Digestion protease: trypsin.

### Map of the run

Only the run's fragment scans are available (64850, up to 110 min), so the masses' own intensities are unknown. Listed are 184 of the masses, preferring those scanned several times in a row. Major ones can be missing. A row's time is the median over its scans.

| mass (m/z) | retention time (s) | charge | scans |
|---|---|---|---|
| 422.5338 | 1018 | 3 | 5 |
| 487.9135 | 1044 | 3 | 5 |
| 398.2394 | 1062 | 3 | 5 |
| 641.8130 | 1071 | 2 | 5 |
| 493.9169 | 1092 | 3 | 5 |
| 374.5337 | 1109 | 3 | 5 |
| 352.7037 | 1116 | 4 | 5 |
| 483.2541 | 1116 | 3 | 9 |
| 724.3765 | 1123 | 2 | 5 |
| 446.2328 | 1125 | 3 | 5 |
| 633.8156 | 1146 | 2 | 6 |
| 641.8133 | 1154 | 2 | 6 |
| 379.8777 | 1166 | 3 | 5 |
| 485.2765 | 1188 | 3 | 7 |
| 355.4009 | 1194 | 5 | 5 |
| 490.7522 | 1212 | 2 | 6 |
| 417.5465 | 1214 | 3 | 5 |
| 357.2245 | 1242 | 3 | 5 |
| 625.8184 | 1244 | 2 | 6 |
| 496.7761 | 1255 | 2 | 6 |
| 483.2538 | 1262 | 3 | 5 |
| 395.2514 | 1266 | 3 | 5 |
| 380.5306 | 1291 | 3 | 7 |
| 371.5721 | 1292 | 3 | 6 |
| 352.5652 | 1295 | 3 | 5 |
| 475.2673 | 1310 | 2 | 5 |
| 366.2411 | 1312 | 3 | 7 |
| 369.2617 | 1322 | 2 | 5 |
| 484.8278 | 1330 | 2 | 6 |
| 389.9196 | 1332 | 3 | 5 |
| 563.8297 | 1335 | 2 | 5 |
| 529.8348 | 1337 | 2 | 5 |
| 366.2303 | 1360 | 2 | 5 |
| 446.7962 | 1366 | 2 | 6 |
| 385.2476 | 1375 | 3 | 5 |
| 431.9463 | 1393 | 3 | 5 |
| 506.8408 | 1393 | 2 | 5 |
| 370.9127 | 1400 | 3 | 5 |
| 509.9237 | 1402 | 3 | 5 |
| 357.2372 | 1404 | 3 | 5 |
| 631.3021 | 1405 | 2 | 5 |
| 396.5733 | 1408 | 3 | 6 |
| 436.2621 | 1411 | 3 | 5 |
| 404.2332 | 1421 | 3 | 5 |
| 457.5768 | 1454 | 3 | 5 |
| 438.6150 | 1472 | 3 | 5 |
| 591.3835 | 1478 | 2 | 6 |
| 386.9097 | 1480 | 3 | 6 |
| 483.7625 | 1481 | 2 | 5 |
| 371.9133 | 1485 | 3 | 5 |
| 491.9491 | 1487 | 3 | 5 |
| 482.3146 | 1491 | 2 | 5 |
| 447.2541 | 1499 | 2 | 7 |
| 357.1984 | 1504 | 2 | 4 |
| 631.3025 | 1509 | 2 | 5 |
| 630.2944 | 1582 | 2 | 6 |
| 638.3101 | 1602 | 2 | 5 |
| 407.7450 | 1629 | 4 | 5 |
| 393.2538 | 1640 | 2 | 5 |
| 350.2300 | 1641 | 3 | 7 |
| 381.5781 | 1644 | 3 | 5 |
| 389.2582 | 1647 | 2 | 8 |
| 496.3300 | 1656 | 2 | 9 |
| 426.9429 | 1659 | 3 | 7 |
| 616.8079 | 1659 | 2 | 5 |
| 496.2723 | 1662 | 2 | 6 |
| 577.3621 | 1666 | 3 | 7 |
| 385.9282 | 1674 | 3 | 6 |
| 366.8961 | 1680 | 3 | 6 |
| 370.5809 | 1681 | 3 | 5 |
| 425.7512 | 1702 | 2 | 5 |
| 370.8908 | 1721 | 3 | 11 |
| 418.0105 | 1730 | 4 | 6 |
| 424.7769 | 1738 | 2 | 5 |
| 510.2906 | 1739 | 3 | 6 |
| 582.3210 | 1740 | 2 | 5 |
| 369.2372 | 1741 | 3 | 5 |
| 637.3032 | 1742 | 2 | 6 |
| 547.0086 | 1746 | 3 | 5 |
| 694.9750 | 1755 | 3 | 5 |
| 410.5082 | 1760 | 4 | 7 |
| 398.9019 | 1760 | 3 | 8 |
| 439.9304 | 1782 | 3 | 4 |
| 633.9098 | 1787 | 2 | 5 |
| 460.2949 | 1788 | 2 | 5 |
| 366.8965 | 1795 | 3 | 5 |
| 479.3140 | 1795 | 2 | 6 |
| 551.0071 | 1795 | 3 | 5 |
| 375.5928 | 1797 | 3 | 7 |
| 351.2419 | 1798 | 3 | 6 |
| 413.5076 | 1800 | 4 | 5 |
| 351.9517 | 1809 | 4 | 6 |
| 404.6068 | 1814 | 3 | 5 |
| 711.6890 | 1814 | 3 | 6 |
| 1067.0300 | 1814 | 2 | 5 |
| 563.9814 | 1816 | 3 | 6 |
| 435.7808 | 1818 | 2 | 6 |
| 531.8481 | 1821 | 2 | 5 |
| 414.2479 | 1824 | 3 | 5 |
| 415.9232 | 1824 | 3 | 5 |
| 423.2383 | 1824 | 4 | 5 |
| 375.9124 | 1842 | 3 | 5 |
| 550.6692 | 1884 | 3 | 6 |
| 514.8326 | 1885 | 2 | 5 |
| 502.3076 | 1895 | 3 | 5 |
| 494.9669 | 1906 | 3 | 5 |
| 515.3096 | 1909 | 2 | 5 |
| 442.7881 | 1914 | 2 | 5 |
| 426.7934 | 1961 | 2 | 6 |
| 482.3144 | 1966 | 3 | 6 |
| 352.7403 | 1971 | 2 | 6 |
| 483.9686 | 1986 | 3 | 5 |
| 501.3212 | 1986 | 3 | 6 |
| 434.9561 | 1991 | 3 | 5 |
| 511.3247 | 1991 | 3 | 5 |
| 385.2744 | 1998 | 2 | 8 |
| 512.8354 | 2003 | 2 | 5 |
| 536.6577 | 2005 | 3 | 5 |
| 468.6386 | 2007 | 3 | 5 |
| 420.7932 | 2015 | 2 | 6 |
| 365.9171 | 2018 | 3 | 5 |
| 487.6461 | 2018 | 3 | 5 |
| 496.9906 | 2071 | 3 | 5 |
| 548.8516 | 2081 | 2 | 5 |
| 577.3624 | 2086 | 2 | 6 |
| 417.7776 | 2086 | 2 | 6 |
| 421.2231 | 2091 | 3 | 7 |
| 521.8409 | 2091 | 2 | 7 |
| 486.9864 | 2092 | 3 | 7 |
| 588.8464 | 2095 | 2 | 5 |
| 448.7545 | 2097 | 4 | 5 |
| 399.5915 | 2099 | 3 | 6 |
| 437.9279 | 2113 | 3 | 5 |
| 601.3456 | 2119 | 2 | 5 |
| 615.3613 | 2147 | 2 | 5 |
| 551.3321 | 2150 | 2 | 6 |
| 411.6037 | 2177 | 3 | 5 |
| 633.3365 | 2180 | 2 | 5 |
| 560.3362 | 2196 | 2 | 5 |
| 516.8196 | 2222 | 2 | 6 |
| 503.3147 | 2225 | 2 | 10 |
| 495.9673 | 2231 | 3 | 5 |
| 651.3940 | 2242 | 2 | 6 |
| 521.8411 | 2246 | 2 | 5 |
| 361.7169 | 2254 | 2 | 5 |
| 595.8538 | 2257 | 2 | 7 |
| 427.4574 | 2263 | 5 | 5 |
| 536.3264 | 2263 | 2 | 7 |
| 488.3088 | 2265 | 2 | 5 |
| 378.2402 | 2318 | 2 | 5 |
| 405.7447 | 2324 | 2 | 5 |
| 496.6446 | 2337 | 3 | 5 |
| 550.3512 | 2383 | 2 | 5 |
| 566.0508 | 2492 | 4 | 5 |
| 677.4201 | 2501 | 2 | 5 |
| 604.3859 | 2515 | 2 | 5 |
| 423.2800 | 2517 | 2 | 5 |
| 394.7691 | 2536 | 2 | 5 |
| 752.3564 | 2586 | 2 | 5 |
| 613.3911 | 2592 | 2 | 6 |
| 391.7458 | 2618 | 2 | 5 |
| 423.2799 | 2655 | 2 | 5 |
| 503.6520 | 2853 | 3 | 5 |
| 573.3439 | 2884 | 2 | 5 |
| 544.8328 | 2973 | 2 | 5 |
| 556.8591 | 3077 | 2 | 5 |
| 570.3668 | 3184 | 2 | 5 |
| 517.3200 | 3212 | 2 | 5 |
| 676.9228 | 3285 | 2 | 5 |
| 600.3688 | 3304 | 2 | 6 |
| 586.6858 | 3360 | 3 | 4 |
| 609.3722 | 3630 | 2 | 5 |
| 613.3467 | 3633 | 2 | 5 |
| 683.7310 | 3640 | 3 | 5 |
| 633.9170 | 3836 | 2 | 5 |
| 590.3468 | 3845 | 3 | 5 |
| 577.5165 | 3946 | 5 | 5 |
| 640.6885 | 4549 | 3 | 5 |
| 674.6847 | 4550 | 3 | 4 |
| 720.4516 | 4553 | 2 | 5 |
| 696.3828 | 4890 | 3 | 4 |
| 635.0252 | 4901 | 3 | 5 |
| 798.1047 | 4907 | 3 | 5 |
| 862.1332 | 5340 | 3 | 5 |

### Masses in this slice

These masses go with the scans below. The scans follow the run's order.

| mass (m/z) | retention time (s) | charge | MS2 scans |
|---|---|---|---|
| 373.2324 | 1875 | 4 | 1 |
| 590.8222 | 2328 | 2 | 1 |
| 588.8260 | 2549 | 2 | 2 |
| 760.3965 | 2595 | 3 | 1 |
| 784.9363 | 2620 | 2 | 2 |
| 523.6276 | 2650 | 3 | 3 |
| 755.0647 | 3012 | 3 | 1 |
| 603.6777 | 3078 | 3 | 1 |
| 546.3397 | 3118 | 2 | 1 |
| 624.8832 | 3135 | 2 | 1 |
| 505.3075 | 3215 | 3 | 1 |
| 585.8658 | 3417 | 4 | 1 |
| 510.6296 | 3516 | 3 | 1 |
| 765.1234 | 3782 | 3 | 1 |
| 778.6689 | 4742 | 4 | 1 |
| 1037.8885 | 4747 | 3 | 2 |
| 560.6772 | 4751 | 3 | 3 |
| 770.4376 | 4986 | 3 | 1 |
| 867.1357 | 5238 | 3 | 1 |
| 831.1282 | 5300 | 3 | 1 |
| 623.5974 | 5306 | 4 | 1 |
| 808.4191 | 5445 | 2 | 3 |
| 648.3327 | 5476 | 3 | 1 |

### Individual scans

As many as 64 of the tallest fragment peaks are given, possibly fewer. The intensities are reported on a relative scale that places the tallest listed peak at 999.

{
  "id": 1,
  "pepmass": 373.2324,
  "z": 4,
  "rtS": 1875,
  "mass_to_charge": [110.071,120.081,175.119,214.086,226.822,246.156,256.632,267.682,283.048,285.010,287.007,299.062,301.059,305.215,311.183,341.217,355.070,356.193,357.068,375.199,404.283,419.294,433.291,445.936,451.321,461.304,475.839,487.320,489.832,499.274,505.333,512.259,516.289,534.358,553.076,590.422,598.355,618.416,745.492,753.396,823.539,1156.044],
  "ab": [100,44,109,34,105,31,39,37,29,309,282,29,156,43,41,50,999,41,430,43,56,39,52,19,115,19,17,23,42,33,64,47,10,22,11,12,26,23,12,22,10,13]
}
Annotation:
- y1 +R, 175.119
- y2 +A, 246.156
- y3 +E, 375.199
- y4 +H, 512.259
- y4++, 256.632
- y7 +GAL, 753.396
- b3++ +[+304.2071]-K[+304.2071]GA, 433.291
- b4++ +L, 489.832
- imm. H, 110.071
- tag ion, 305.215
Matches:
* [+304.2071]-K[+304.2071]GALHEAR (very likely, 90%)

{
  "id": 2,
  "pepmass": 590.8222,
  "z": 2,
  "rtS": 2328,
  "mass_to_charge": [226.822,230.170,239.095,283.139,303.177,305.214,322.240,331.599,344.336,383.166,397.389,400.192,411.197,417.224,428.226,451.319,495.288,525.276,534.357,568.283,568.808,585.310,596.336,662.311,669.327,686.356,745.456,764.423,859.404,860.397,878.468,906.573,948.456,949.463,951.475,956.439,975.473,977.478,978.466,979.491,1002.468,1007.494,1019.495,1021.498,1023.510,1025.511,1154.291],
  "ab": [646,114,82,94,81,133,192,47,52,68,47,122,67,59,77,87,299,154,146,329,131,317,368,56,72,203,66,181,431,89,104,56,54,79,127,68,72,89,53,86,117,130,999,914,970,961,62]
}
Annotation:
- y2 +QR, 303.177
- y3 +N, 417.224
- y5 +PA, 585.310
- y6 +T, 686.356
- b1 +[+304.2071]-W[+3.9949], 495.288
- b2 +T, 596.336
- b4 +PA, 764.423
- b5 +N, 878.468
- y3-NH3, 400.192
- y5-NH3, 568.283
- y6-NH3, 669.327
- internal PAN, 283.139
- internal PANQ, 411.197
- tag ion, 305.214
Matches:
* [+304.2071]-W[+3.9949]TPANQR (very likely, 90%)

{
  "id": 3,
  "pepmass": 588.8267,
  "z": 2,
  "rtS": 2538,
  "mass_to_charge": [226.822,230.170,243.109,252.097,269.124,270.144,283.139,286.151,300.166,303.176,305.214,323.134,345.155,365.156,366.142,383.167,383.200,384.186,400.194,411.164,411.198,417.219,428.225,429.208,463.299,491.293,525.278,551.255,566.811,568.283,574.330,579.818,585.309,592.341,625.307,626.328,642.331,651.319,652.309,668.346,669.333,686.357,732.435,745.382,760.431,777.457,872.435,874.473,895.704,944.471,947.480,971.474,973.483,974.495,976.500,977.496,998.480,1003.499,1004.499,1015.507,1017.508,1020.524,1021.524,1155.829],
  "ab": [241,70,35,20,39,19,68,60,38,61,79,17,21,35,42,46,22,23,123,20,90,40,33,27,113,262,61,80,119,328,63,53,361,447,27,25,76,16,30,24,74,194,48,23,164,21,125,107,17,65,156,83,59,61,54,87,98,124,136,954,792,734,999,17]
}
Relative to scan 2, this peptide measures about 3.99 Da lighter. Shared peaks include that scan's y2, y3, y5 and y6. Shifted by that mass: that scan's b1 to 491.293, b2 to 592.341, b4 to 760.431, b5 to 874.473.
Annotation:
- y2 +QR, 303.176
- y3 +N, 417.219
- y5 +PA, 585.309
- y6 +T, 686.357
- b1 +[+304.2071]-W, 491.293
- b2 +T, 592.341
- b4 +PA, 760.431
- b5 +N, 874.473
- y2-NH3, 286.151
- y3-NH3, 400.194
- y5-NH3, 568.283
- y6-H2O, 668.346
- y6-NH3, 669.333
- b2-H2O, 574.330
- a1, 463.299
- a4, 732.435
- parent-H2O++, 579.818
- internal TPA, 270.144
- internal PAN, 283.139
- internal TPAN, 384.186
- internal PANQ, 411.198
- tag ion, 305.214
Matches:
* [+304.2071]-WTPANQR (near certain, 98%)

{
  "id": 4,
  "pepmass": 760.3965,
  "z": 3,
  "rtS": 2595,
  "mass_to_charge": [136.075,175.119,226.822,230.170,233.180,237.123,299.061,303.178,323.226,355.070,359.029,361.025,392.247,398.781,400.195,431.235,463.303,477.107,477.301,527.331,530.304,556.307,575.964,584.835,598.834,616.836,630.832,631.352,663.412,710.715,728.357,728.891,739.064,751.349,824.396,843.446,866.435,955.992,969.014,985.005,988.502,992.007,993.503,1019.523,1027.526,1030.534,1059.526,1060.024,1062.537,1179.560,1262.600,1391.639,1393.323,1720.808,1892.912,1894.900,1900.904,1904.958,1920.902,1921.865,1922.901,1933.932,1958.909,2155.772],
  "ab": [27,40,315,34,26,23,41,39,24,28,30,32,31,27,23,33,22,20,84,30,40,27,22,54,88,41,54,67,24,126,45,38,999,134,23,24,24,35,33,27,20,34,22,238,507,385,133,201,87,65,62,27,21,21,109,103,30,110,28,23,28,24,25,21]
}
Annotation:
- y1 +R, 175.119
- y2 +Q, 303.178
- y4 +LN, 530.304
- y5 +T, 631.352
- y8 +PYQ, 1019.523
- y9 +C[+57.0215], 1179.560
- b1 +[+304.2071]-S, 392.247
- b3++ +K[+304.2071]E, 477.301
- b5++ +M[+15.9949]C[+57.0215], 630.832
- y3-NH3, 400.195
- y10-CH4SO, 1262.600
- y11-CH4SO, 1391.639
- b9-H2O++, 866.435
- parent-CH4SO+++, 739.064
- imm. Y, 136.075
Matches:
* [+304.2071]-SK[+304.2071]EM[+15.9949]C[+57.0215]PYQTLNQR (very likely, 90%)

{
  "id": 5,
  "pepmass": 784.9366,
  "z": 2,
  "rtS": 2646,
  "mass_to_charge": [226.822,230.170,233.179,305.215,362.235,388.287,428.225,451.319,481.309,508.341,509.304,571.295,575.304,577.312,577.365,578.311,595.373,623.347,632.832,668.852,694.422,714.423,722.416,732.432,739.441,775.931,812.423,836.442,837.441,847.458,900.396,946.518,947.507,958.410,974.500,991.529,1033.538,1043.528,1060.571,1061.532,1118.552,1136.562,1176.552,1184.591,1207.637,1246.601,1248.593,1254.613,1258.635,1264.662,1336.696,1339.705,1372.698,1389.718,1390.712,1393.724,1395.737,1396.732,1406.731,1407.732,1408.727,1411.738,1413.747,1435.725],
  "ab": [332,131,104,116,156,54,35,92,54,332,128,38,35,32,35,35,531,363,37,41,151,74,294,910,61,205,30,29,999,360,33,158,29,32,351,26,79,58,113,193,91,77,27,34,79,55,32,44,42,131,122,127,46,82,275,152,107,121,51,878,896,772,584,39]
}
Annotation:
- y1 +K[+304.2071], 451.319
- y2 +G, 508.341
- y3 +S, 595.373
- y4 +H, 732.432
- y5 +D, 847.458
- y6 +V, 946.518
- y7 +N, 1060.571
- y8 +F, 1207.637
- b1 +[+304.2071]-G, 362.235
- b2 +F, 509.304
- b3 +N, 623.347
- b4 +V, 722.416
- b5 +D, 837.441
- b6 +H, 974.500
- b7 +S, 1061.532
- b8 +G, 1118.552
- y3-H2O, 577.365
- y4-H2O, 714.423
- b7-H2O, 1043.528
- a2, 481.309
- a4, 694.422
- a7, 1033.538
- parent-H2O++, 775.931
- tag ion, 305.215
Matches:
* [+304.2071]-GFNVDHSGK[+304.2071] (near certain, 99%)

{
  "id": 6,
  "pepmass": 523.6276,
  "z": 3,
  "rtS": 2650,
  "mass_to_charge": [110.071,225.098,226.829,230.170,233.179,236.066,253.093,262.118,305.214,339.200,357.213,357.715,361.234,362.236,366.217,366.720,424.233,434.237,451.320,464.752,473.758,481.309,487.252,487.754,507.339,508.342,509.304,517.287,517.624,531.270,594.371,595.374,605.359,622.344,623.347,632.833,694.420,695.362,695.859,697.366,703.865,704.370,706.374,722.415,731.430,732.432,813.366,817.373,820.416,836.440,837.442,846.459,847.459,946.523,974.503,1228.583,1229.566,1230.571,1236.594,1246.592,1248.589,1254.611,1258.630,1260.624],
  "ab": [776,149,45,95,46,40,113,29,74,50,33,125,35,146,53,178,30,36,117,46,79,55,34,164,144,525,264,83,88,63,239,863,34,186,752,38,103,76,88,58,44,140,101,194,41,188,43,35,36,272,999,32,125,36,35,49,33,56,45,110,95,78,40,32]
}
Same neutral mass as scan 5, at another charge and at about the same time. Shared peaks include that scan's b5, b6, y1, y2, y3, y4, y5 and y6.
Annotation:
- y1 +K[+304.2071], 451.320
- y2 +G, 508.342
- y3 +S, 595.374
- y4 +H, 732.432
- y4++, 366.720
- y5 +D, 847.459
- y5++, 424.233
- y6 +V, 946.523
- b1 +[+304.2071]-G, 362.236
- b2 +F, 509.304
- b3 +N, 623.347
- b4 +V, 722.415
- b5 +D, 837.442
- b6 +H, 974.503
- b6++, 487.754
- b7++ +S, 531.270
- y4-H2O++, 357.715
- b5-NH3, 820.416
- a2, 481.309
- a4, 694.420
- parent-H2O+++, 517.624
- internal HS, 225.098
- internal DH, 253.093
- internal FN, 262.118
- imm. H, 110.071
- tag ion, 305.214
Matches:
* [+304.2071]-GFNVDHSGK[+304.2071] (near certain, 99%)

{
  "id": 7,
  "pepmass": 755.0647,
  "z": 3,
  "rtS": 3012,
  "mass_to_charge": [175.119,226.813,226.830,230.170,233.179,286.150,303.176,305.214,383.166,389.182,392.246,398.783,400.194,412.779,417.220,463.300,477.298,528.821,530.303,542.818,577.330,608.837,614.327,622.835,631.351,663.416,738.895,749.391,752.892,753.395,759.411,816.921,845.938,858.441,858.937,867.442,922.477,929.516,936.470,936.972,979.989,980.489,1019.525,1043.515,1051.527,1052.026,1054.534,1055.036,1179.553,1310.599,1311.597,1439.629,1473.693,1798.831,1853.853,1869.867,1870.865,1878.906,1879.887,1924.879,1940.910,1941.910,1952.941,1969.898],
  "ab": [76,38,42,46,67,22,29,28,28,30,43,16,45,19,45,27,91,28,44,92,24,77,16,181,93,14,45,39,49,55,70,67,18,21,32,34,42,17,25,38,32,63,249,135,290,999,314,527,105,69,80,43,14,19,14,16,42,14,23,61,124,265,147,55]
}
Relative to scan 4, this peptide measures about 16.00 Da lighter. Shared peaks include scan 4's b1, b3++, y1, y2, y4, y5, y8 and y9. Shifted by that mass, divided by the ion's charge: scan 4's b5++ to 622.835.
Annotation:
- y1 +R, 175.119
- y2 +Q, 303.176
- y3 +N, 417.220
- y4 +L, 530.303
- y5 +T, 631.351
- y6 +Q, 759.411
- y7 +Y, 922.477
- y8 +P, 1019.525
- y9 +C[+57.0215], 1179.553
- y10 +M, 1310.599
- y11 +E, 1439.629
- y12++ +K[+304.2071], 936.470
- b1 +[+304.2071]-S, 392.246
- b2++ +K[+304.2071], 412.779
- b3++ +E, 477.298
- b4++ +M, 542.818
- b5++ +C[+57.0215], 622.835
- b7++ +PY, 752.892
- b8++ +Q, 816.921
- b9++ +T, 867.442
- y2-NH3, 286.150
- y3-NH3, 400.194
- y5-NH3, 614.327
- b9-H2O++, 858.441
- b9-NH3++, 858.937
- parent-NH3+++, 749.391
- internal PYQ, 389.182
- tag ion, 305.214
- b7++ 13C, 753.395
- y12++ 13C, 936.972
- y10 13C, 1311.597
Matches:
* [+304.2071]-SK[+304.2071]EMC[+57.0215]PYQTLNQR (near certain, 99%)

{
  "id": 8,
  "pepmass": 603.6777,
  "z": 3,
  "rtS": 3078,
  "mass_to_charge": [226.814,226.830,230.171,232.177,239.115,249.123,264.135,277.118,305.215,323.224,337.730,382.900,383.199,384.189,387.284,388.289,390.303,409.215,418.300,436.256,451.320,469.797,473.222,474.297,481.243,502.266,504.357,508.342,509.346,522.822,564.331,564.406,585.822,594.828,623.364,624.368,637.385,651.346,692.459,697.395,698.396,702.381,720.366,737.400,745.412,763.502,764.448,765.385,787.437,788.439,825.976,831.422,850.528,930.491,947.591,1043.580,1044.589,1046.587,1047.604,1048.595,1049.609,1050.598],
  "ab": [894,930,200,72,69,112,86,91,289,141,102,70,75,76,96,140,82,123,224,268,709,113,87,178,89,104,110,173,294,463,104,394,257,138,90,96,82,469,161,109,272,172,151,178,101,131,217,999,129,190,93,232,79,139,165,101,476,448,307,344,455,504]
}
Annotation:
- y1 +K[+304.2071], 451.320
- y2 +I, 564.406
- y3 +Q, 692.459
- y4 +A, 763.502
- y5 +S, 850.528
- y6 +P, 947.591
- y6++, 474.297
- y7++ +P, 522.822
- b1 +[+304.2071]-M, 436.256
- b3 +TN, 651.346
- b4 +N, 765.385
- a4, 737.400
- internal PSAQ, 384.189
- internal PPSAQ, 481.243
- tag ion, 305.215
Matches:
* [+304.2071]-MTNNPPSAQIK[+304.2071] (near certain, 99%)

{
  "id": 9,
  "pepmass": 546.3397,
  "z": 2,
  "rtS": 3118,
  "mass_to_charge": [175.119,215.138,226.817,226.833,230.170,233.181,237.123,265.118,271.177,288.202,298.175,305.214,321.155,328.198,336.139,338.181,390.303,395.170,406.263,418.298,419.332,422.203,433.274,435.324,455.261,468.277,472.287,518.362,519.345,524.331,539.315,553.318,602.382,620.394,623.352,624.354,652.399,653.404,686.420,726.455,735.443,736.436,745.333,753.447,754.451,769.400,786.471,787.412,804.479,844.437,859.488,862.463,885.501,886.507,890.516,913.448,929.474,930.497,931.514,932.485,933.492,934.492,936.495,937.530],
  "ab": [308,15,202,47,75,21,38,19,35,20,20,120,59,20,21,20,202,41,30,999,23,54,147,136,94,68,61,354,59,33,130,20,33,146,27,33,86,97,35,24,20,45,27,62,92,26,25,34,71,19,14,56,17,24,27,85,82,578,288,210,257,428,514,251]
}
Annotation:
- y1 +R, 175.119
- y2 +L, 288.202
- y4 +PS, 472.287
- y6 +LT, 686.420
- b1 +[+304.2071]-T, 406.263
- b2 +L, 519.345
- b3 +T, 620.394
- b5 +PS, 804.479
- y2-NH3, 271.177
- y4-NH3, 455.261
- b3-H2O, 602.382
- b5-H2O, 786.471
- tag ion, 305.214
Matches:
* [+304.2071]-TLTPSLR (very likely, 90%)

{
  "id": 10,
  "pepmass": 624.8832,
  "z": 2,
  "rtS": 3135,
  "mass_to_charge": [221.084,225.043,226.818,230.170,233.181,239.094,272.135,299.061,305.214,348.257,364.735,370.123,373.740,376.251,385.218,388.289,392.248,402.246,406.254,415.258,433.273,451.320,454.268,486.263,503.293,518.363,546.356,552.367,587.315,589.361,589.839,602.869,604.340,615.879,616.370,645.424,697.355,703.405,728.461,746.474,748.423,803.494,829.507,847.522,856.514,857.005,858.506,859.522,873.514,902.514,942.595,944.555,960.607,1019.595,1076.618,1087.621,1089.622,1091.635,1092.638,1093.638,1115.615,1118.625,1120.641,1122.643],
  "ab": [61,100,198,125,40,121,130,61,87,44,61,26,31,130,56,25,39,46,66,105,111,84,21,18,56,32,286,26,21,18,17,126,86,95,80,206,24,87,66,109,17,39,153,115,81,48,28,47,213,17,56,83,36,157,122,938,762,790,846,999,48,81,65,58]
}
Annotation:
- y3 +INR, 402.246
- y4 +T, 503.293
- y5 +T, 604.340
- y6 +V, 703.405
- y8 +GI, 873.514
- b1 +[+304.2071]-A, 376.251
- b2 +G, 433.273
- b3 +I, 546.356
- b4 +V, 645.424
- b5 +T, 746.474
- b6 +T, 847.522
- b7 +I, 960.607
- y2-NH3, 272.135
- y3-NH3, 385.218
- y4-NH3, 486.263
- y5-NH3, 587.315
- b2-H2O, 415.258
- b5-H2O, 728.461
- b6-H2O, 829.507
- b7-H2O, 942.595
- a1, 348.257
- a3, 518.363
- parent-H2O++, 615.879
- parent-NH3++, 616.370
- tag ion, 305.214
Matches:
* [+304.2071]-AGIVTTINR (near certain, 99%)

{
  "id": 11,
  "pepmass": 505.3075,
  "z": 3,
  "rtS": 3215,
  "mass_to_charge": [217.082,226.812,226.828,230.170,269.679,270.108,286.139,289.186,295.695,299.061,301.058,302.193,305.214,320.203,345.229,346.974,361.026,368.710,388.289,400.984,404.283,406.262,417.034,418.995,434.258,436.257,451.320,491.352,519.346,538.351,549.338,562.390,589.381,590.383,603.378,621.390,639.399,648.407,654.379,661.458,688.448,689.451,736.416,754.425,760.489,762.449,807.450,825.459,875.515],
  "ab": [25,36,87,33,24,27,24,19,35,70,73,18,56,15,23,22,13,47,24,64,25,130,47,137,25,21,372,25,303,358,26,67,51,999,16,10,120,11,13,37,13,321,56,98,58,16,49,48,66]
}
Annotation:
- y1 +K[+304.2071], 451.320
- y2 +S, 538.351
- y2++, 269.679
- y3 +T, 639.399
- y3++, 320.203
- y4 +D, 754.425
- y5 +A, 825.459
- b1 +[+304.2071]-T, 406.262
- b2 +L, 519.346
- b3 +A, 590.383
- b4 +V, 689.451
- b5 +A, 760.489
- b6 +D, 875.515
- y3-H2O, 621.390
- y4-H2O, 736.416
- y4-H2O++, 368.710
- y5-H2O, 807.450
- a2, 491.352
- a3, 562.390
- a4, 661.458
- internal DT, 217.082
- internal VAD, 286.139
- tag ion, 305.214
Matches:
* [+304.2071]-TLAVADTSK[+304.2071] (near certain, 99%)

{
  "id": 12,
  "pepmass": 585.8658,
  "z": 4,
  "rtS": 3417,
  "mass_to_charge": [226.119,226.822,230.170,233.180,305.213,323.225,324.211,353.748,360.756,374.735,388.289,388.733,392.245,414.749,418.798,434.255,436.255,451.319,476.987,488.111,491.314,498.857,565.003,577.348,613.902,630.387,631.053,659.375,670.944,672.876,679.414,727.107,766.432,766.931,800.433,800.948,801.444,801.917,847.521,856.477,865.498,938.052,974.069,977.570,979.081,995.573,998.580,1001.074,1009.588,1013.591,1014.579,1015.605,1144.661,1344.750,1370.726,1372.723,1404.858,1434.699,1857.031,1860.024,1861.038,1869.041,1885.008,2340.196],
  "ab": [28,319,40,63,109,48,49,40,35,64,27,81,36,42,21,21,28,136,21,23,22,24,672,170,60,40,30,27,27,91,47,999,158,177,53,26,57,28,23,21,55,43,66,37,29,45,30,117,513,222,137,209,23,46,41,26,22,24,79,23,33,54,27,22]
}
Annotation:
- y1 +K[+304.2071], 451.319
- y3++ +LK[+304.2071], 498.857
- y5++ +TE, 613.902
- y9++, 847.521
- b1 +[+304.2071]-S, 392.245
- b2 +V, 491.314
- b3++ +R, 324.211
- b4++ +E, 388.733
- b9, 1344.750
- b9++, 672.876
- b3-NH3, 630.387
- b5-NH3, 856.477
- tag ion, 305.213
Matches:
* [+304.2071]-SVREPQLTELK[+304.2071]K[+304.2071] (very likely, 90%)

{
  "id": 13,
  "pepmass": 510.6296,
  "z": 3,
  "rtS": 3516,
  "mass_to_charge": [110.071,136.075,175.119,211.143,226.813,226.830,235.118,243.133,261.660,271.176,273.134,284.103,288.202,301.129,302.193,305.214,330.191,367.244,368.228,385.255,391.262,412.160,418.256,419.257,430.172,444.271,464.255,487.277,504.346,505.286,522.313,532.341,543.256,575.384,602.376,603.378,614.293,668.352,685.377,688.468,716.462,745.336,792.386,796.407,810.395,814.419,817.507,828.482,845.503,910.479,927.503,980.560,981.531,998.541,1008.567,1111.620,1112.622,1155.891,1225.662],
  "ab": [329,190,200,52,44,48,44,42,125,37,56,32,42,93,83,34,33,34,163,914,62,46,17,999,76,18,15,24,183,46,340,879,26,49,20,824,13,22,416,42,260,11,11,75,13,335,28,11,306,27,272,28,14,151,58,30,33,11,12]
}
Annotation:
- y1 +R, 175.119
- y2 +L, 288.202
- y3 +P, 385.255
- y4 +H, 522.313
- y4++, 261.660
- y5 +Y, 685.377
- y6 +E, 814.419
- y7 +L, 927.503
- y7++, 464.255
- y8 +A, 998.541
- y9 +I, 1111.620
- b1 +[+304.2071]-N, 419.257
- b2 +I, 532.341
- b3 +A, 603.378
- b4 +L, 716.462
- b5 +E, 845.503
- b6 +Y, 1008.567
- y2-NH3, 271.176
- y3-H2O, 367.244
- y3-NH3, 368.228
- y4-NH3, 505.286
- y5-NH3, 668.352
- y6-H2O, 796.407
- y7-NH3, 910.479
- b5-NH3, 828.482
- b8-NH3, 1225.662
- a1, 391.262
- a2, 504.346
- a3, 575.384
- a4, 688.468
- a5, 817.507
- internal PL, 211.143
- internal HP, 235.118
- internal LE, 243.133
- internal YH-CO, 273.134
- internal YH, 301.129
- internal EYH-H2O, 412.160
- internal EYH, 430.172
- internal LEYH, 543.256
- imm. H, 110.071
- imm. Y, 136.075
- tag ion, 305.214
- y9 13C, 1112.622
Matches:
* [+304.2071]-NIALEYHPLR (near certain, 99%)

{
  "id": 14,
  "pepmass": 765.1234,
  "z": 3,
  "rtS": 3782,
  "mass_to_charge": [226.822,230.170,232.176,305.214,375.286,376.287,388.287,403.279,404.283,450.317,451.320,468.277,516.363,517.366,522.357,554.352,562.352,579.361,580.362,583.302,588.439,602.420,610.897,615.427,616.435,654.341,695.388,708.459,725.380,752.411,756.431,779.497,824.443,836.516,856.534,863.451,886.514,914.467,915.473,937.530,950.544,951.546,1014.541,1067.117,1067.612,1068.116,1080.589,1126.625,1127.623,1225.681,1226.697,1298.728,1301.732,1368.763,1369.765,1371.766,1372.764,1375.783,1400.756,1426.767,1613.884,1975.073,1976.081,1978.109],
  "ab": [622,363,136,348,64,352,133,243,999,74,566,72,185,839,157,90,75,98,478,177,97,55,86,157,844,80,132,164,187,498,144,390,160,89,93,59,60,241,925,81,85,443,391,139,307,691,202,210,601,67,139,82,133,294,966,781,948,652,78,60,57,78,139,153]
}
Annotation:
- y1 +K[+304.2071], 451.320
- y2 +A, 522.357
- y4 +SV, 708.459
- b1 +[+304.2071]-Y, 468.277
- b2 +D, 583.302
- b3 +A, 654.341
- b4 +A, 725.380
- b5 +V, 824.443
- b6 +I, 937.530
- b11++, 886.514
- tag ion, 305.214
Matches:
* [+304.2071]-YDAAVITK[+304.2071]DSVAK[+304.2071] (very likely, 90%)
Likely also present: [+304.2071]-VLVYGDEK[+304.2071]/2 at m/z 765.95, with b2 517.366, y2 580.362, b3 616.435, y3 695.388, y4 752.411, b4 779.497, b5 836.516, y5 915.473, b6 951.546, y6 1014.541, b7 1080.589, y7 1127.623

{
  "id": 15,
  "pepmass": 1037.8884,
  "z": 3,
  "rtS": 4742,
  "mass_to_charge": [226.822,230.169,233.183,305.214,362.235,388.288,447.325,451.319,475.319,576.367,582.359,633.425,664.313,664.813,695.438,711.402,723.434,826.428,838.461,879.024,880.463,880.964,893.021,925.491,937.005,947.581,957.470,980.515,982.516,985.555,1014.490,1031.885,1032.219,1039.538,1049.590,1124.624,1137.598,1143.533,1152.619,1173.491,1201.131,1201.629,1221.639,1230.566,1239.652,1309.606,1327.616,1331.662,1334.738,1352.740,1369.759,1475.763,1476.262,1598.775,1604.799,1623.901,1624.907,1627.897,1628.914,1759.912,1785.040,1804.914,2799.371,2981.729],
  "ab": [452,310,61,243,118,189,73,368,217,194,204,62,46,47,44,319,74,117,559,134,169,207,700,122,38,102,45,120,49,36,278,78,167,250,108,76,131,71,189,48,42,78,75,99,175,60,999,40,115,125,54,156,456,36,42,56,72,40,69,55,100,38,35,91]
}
Annotation:
- y1 +K[+304.2071], 451.319
- y2 +M, 582.359
- y3 +E, 711.402
- y4 +D, 826.428
- y5 +M, 957.470
- y6 +G, 1014.490
- y7 +E, 1143.533
- y8 +S, 1230.566
- y9 +P, 1327.616
- y9++, 664.313
- y10 +K[+304.2071], 1759.912
- y10++, 880.463
- y11++ +I, 937.005
- y12++ +S, 980.515
- y16++, 1137.598
- b1 +[+304.2071]-G, 362.235
- b2 +L, 475.319
- b3 +T, 576.367
- b4 +F, 723.434
- b5 +D, 838.461
- b6 +S, 925.491
- b7 +G, 982.516
- b8 +G, 1039.538
- b9 +I, 1152.619
- b10 +S, 1239.652
- b11 +I, 1352.740
- b12 +K[+304.2071], 1785.040
- b12++, 893.021
- b15++ +PSE, 1049.590
- b18++ +GMD, 1201.131
- y9-H2O, 1309.606
- b10-H2O, 1221.639
- a2, 447.325
- a4, 695.438
- a9, 1124.624
- parent-H2O+++, 1031.885
- parent-NH3+++, 1032.219
- internal SIK[+304.2071], 633.425
- tag ion, 305.214
- y9++ 13C, 664.813
- y10++ 13C, 880.964
- b18++ 13C, 1201.629
Matches:
* [+304.2071]-GLTFDSGGISIK[+304.2071]PSEGMDEMK[+304.2071] (near certain, 99%)

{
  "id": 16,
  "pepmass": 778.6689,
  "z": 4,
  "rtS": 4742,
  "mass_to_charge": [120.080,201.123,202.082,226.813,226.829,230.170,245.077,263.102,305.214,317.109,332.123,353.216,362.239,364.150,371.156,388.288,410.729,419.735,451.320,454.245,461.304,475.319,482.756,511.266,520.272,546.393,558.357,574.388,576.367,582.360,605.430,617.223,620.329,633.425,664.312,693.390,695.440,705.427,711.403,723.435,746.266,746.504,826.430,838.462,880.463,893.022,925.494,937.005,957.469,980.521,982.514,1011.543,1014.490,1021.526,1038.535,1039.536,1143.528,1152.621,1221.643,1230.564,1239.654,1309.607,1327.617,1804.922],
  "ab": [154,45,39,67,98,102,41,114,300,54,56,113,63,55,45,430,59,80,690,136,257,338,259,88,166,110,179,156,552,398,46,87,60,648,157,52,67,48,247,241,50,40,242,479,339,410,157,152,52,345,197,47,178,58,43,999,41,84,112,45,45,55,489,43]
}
Same neutral mass as scan 15, at another charge and at about the same time. Recurring here: that scan's y6, y7, y8, y9, y9++, y10++, y11++ and y12++.
Annotation:
- y1 +K[+304.2071], 451.320
- y2 +M, 582.360
- y3 +E, 711.403
- y4 +D, 826.430
- y5 +M, 957.469
- y6 +G, 1014.490
- y7 +E, 1143.528
- y8 +S, 1230.564
- y9 +P, 1327.617
- y9++, 664.312
- y10++ +K[+304.2071], 880.463
- y11++ +I, 937.005
- y12++ +S, 980.521
- b1 +[+304.2071]-G, 362.239
- b2 +L, 475.319
- b3 +T, 576.367
- b4 +F, 723.435
- b5 +D, 838.462
- b6 +S, 925.494
- b7 +G, 982.514
- b8 +G, 1039.536
- b9 +I, 1152.621
- b10 +S, 1239.654
- b12++ +IK[+304.2071], 893.022
- y3-H2O, 693.390
- y9-H2O, 1309.607
- b3-H2O, 558.357
- b4-H2O, 705.427
- b8-H2O, 1021.526
- b10-H2O, 1221.643
- a4, 695.440
- a8, 1011.543
- internal IS, 201.123
- internal SGG, 202.082
- internal DE, 245.077
- internal FD, 263.102
- internal DSGG, 317.109
- internal TFD, 364.150
- internal PSEG, 371.156
- internal IK[+304.2071], 546.393
- internal PSEGMD, 617.223
- internal SIK[+304.2071], 633.425
- internal ISIK[+304.2071], 746.504
- imm. F, 120.080
- tag ion, 305.214
Matches:
* [+304.2071]-GLTFDSGGISIK[+304.2071]PSEGMDEMK[+304.2071] (near certain, 99%)

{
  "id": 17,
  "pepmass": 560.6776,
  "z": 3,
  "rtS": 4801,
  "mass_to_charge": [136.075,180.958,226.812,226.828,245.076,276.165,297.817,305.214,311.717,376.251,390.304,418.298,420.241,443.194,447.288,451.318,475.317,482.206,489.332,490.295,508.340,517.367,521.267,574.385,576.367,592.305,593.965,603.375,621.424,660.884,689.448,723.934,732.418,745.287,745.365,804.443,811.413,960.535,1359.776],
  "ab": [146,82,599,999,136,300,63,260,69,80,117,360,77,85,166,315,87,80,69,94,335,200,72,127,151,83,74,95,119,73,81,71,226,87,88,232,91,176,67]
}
Annotation: none
Matches: no confident match

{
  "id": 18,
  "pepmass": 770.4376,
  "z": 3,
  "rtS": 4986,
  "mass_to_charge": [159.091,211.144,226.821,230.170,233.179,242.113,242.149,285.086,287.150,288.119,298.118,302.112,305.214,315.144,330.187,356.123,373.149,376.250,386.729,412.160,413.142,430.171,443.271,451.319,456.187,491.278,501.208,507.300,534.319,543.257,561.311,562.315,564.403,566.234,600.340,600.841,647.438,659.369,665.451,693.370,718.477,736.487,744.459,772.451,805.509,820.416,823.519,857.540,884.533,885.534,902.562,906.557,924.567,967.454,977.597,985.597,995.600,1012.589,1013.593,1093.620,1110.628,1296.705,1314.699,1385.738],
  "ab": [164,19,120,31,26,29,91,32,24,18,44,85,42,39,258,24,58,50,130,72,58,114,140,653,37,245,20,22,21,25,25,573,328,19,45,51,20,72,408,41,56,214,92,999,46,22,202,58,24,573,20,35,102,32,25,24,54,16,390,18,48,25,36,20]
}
Annotation:
- y1 +K[+304.2071], 451.319
- y2 +L, 564.403
- y3 +T, 665.451
- y4 +A, 736.487
- y5 +S, 823.519
- y6 +T, 924.567
- y7 +A, 995.600
- y8 +D, 1110.628
- y9 +W, 1296.705
- b1 +[+304.2071]-A, 376.250
- b2 +D, 491.278
- b3 +A, 562.315
- b4 +P, 659.369
- b5 +L, 772.451
- b6 +I, 885.534
- b7 +Q, 1013.593
- b9 +WD, 1314.699
- b10 +A, 1385.738
- y3-H2O, 647.438
- y4-H2O, 718.477
- y5-H2O, 805.509
- y6-H2O, 906.557
- y7-H2O, 977.597
- a3, 534.319
- a5, 744.459
- a6, 857.540
- a7, 985.597
- internal PL, 211.144
- internal IQ, 242.149
- internal QW-CO, 287.150
- internal DAT, 288.119
- internal WD, 302.112
- internal QW, 315.144
- internal WDA, 373.149
- internal QWD, 430.171
- internal QWDA, 501.208
- internal IQWD, 543.257
- imm. W, 159.091
- tag ion, 305.214
Matches:
* [+304.2071]-ADAPLIQWDATSATLK[+304.2071] (near certain, 99%)

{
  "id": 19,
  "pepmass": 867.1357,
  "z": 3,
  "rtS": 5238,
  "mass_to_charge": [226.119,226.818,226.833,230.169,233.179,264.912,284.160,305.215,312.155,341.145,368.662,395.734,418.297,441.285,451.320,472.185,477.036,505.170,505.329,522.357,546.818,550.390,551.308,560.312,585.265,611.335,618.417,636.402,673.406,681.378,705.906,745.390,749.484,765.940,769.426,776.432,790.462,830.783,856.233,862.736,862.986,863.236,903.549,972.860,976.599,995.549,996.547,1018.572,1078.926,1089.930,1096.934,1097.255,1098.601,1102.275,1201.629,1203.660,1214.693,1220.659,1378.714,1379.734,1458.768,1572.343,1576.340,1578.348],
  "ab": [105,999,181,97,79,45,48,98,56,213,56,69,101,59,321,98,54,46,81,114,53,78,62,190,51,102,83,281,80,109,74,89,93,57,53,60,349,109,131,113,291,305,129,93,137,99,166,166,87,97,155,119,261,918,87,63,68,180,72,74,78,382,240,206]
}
Annotation:
- y1 +K[+304.2071], 451.320
- y2 +A, 522.357
- y3 +N, 636.402
- y4 +I, 749.484
- y6 +DM, 995.549
- y8 +PQ, 1220.659
- b1 +[+304.2071]-L, 418.297
- b2 +S, 505.329
- b3 +L, 618.417
- b5 +GD, 790.462
- b6 +L, 903.549
- b7 +D, 1018.572
- b10 +TLM[+15.9949], 1379.734
- b9-H2O, 1214.693
- b11-H2O, 1458.768
- internal PQD, 341.145
- internal PQDM, 472.185
- tag ion, 305.215
Matches:
* [+304.2071]-LSLGDLDTLM[+15.9949]PQDMINAK[+304.2071] (near certain, 99%)

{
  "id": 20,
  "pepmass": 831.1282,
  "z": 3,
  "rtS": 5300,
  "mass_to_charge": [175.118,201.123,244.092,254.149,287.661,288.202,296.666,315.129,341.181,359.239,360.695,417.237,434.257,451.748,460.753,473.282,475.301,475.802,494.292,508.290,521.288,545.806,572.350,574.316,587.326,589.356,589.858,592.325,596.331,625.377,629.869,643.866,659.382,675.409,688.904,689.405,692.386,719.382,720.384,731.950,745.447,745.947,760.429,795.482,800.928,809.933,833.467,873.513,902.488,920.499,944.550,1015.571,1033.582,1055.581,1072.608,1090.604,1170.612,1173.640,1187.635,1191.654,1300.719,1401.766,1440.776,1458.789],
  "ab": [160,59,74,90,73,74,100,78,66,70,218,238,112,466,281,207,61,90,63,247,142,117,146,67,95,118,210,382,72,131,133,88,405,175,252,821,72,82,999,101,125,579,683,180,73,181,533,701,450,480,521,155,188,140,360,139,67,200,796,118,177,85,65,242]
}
Annotation:
- y1 +R, 175.118
- y2 +I, 288.202
- y3 +A, 359.239
- y4 +N, 473.282
- y5 +V, 572.350
- y6 +S, 659.382
- y7 +T, 760.429
- y8 +L, 873.513
- y9 +A, 944.550
- y10 +Q, 1072.608
- y11 +D, 1187.635
- y12 +I, 1300.719
- y13 +T, 1401.766
- y14 +G, 1458.789
- b1 +[+304.2071]-E, 434.257
- b2 +S, 521.288
- b3 +A, 592.325
- b4 +Q, 720.384
- b5 +L, 833.467
- b6 +S, 920.499
- b7 +L, 1033.582
- b8 +G, 1090.604
- b9 +T, 1191.654
- y10-NH3, 1055.581
- y11-NH3, 1170.612
- y13-H2O++, 692.386
- y14-H2O, 1440.776
- b3-H2O, 574.316
- b6-H2O, 902.488
- b7-H2O, 1015.571
- b9-H2O, 1173.640
- internal LS, 201.123
- internal DQ, 244.092
- internal DQA, 315.129
Matches:
* [+304.2071]-ESAQLSLGTIDQALTSVNAIR (near certain, 99%)

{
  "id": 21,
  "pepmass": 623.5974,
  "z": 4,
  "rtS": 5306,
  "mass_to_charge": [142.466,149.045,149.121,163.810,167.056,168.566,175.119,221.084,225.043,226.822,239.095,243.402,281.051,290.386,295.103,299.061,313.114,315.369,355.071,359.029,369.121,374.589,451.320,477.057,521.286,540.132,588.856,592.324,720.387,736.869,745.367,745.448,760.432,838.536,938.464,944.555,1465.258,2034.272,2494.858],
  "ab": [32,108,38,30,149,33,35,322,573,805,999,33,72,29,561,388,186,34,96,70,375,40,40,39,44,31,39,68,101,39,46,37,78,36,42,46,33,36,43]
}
Same neutral mass as scan 20, in a different charge state and at about the same time. Shared peaks include scan 20's b2, b3, b4, y1, y7 and y9.
Annotation:
- y1 +R, 175.119
- y7, 760.432
- y9 +AL, 944.555
- b2 +[+304.2071]-ES, 521.286
- b3 +A, 592.324
- b4 +Q, 720.387
Matches:
* [+304.2071]-ESAQLSLGTIDQALTSVNAIR (very likely, 90%)

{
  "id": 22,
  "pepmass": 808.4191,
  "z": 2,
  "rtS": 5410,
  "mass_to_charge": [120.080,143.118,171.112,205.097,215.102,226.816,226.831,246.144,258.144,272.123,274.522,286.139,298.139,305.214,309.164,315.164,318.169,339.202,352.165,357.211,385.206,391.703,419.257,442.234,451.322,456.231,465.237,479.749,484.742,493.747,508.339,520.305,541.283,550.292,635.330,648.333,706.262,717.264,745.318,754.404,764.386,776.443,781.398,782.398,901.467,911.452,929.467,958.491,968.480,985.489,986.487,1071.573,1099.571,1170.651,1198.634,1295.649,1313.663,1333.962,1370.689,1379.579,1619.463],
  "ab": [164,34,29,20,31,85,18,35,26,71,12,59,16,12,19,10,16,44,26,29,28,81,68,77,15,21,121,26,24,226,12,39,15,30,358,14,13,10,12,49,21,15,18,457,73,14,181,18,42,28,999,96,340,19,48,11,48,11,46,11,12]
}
Annotation:
- y2 +LN, 246.144
- b1 +[+304.2071]-N, 419.257
- b2 +T, 520.305
- b3 +D, 635.330
- b4 +F, 782.398
- b5 +F, 929.467
- b6 +G, 986.487
- b7 +L, 1099.571
- b8 +V, 1198.634
- b9 +D, 1313.663
- b10 +G, 1370.689
- y3-NH3, 286.139
- b4-H2O, 764.386
- b5-H2O, 911.452
- b6-H2O, 968.480
- b9-H2O, 1295.649
- a4, 754.404
- a5, 901.467
- a6, 958.491
- a7, 1071.573
- a8, 1170.651
- internal GL-CO, 143.118
- internal GL, 171.112
- internal FG, 205.097
- internal VD, 215.102
- internal VDG, 272.123
- internal FFG, 352.165
- internal GLVD, 385.206
- imm. F, 120.080
- tag ion, 305.214
Matches:
* [+304.2071]-NTDFFGLVDGLN (near certain, 99%)

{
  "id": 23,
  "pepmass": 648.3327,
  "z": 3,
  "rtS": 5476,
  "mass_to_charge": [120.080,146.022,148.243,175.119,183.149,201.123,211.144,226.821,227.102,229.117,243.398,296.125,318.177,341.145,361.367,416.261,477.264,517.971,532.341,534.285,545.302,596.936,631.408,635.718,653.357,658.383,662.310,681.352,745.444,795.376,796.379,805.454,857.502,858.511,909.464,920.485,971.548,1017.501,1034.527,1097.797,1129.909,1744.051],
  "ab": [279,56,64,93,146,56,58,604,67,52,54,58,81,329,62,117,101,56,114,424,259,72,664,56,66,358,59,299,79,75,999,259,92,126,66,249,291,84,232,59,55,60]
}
Annotation:
- y1 +R, 175.119
- y3 +QL, 416.261
- y4 +E, 545.302
- y5 +L, 658.383
- y6 +F, 805.454
- y7 +D, 920.485
- y8 +N, 1034.527
- b2 +[+304.2071]-GD, 477.264
- b3 +G, 534.285
- b4 +F, 681.352
- b5 +D, 796.379
- b6 +L, 909.464
- y8-NH3, 1017.501
- a4, 653.357
- internal DL-CO, 201.123
- internal DL, 229.117
- imm. F, 120.080
Matches:
* [+304.2071]-GDGFDLNDFLEQLR (near certain, 99%)

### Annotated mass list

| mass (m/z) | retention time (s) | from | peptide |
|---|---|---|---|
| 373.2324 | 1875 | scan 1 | [+304.2071]-K[+304.2071]GALHEAR |
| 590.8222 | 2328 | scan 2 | [+304.2071]-W[+3.9949]TPANQR |
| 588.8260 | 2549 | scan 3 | [+304.2071]-WTPANQR |
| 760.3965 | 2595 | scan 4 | [+304.2071]-SK[+304.2071]EM[+15.9949]C[+57.0215]PYQTLNQR |
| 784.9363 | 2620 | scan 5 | [+304.2071]-GFNVDHSGK[+304.2071] |
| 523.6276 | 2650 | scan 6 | [+304.2071]-GFNVDHSGK[+304.2071] |
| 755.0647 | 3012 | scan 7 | [+304.2071]-SK[+304.2071]EMC[+57.0215]PYQTLNQR |
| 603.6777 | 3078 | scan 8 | [+304.2071]-MTNNPPSAQIK[+304.2071] |
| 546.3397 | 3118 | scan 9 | [+304.2071]-TLTPSLR |
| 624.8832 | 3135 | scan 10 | [+304.2071]-AGIVTTINR |
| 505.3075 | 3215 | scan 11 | [+304.2071]-TLAVADTSK[+304.2071] |
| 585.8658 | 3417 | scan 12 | [+304.2071]-SVREPQLTELK[+304.2071]K[+304.2071] |
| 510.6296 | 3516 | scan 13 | [+304.2071]-NIALEYHPLR |
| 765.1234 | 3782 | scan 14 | [+304.2071]-YDAAVITK[+304.2071]DSVAK[+304.2071] |
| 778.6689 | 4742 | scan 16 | [+304.2071]-GLTFDSGGISIK[+304.2071]PSEGMDEMK[+304.2071] |
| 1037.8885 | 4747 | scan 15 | [+304.2071]-GLTFDSGGISIK[+304.2071]PSEGMDEMK[+304.2071] |
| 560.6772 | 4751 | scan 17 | not assigned |
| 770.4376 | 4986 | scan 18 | [+304.2071]-ADAPLIQWDATSATLK[+304.2071] |
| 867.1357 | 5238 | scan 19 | [+304.2071]-LSLGDLDTLM[+15.9949]PQDMINAK[+304.2071] |
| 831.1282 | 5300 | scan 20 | [+304.2071]-ESAQLSLGTIDQALTSVNAIR |
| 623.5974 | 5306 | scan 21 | [+304.2071]-ESAQLSLGTIDQALTSVNAIR |
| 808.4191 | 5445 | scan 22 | [+304.2071]-NTDFFGLVDGLN |
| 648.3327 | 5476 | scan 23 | [+304.2071]-GDGFDLNDFLEQLR |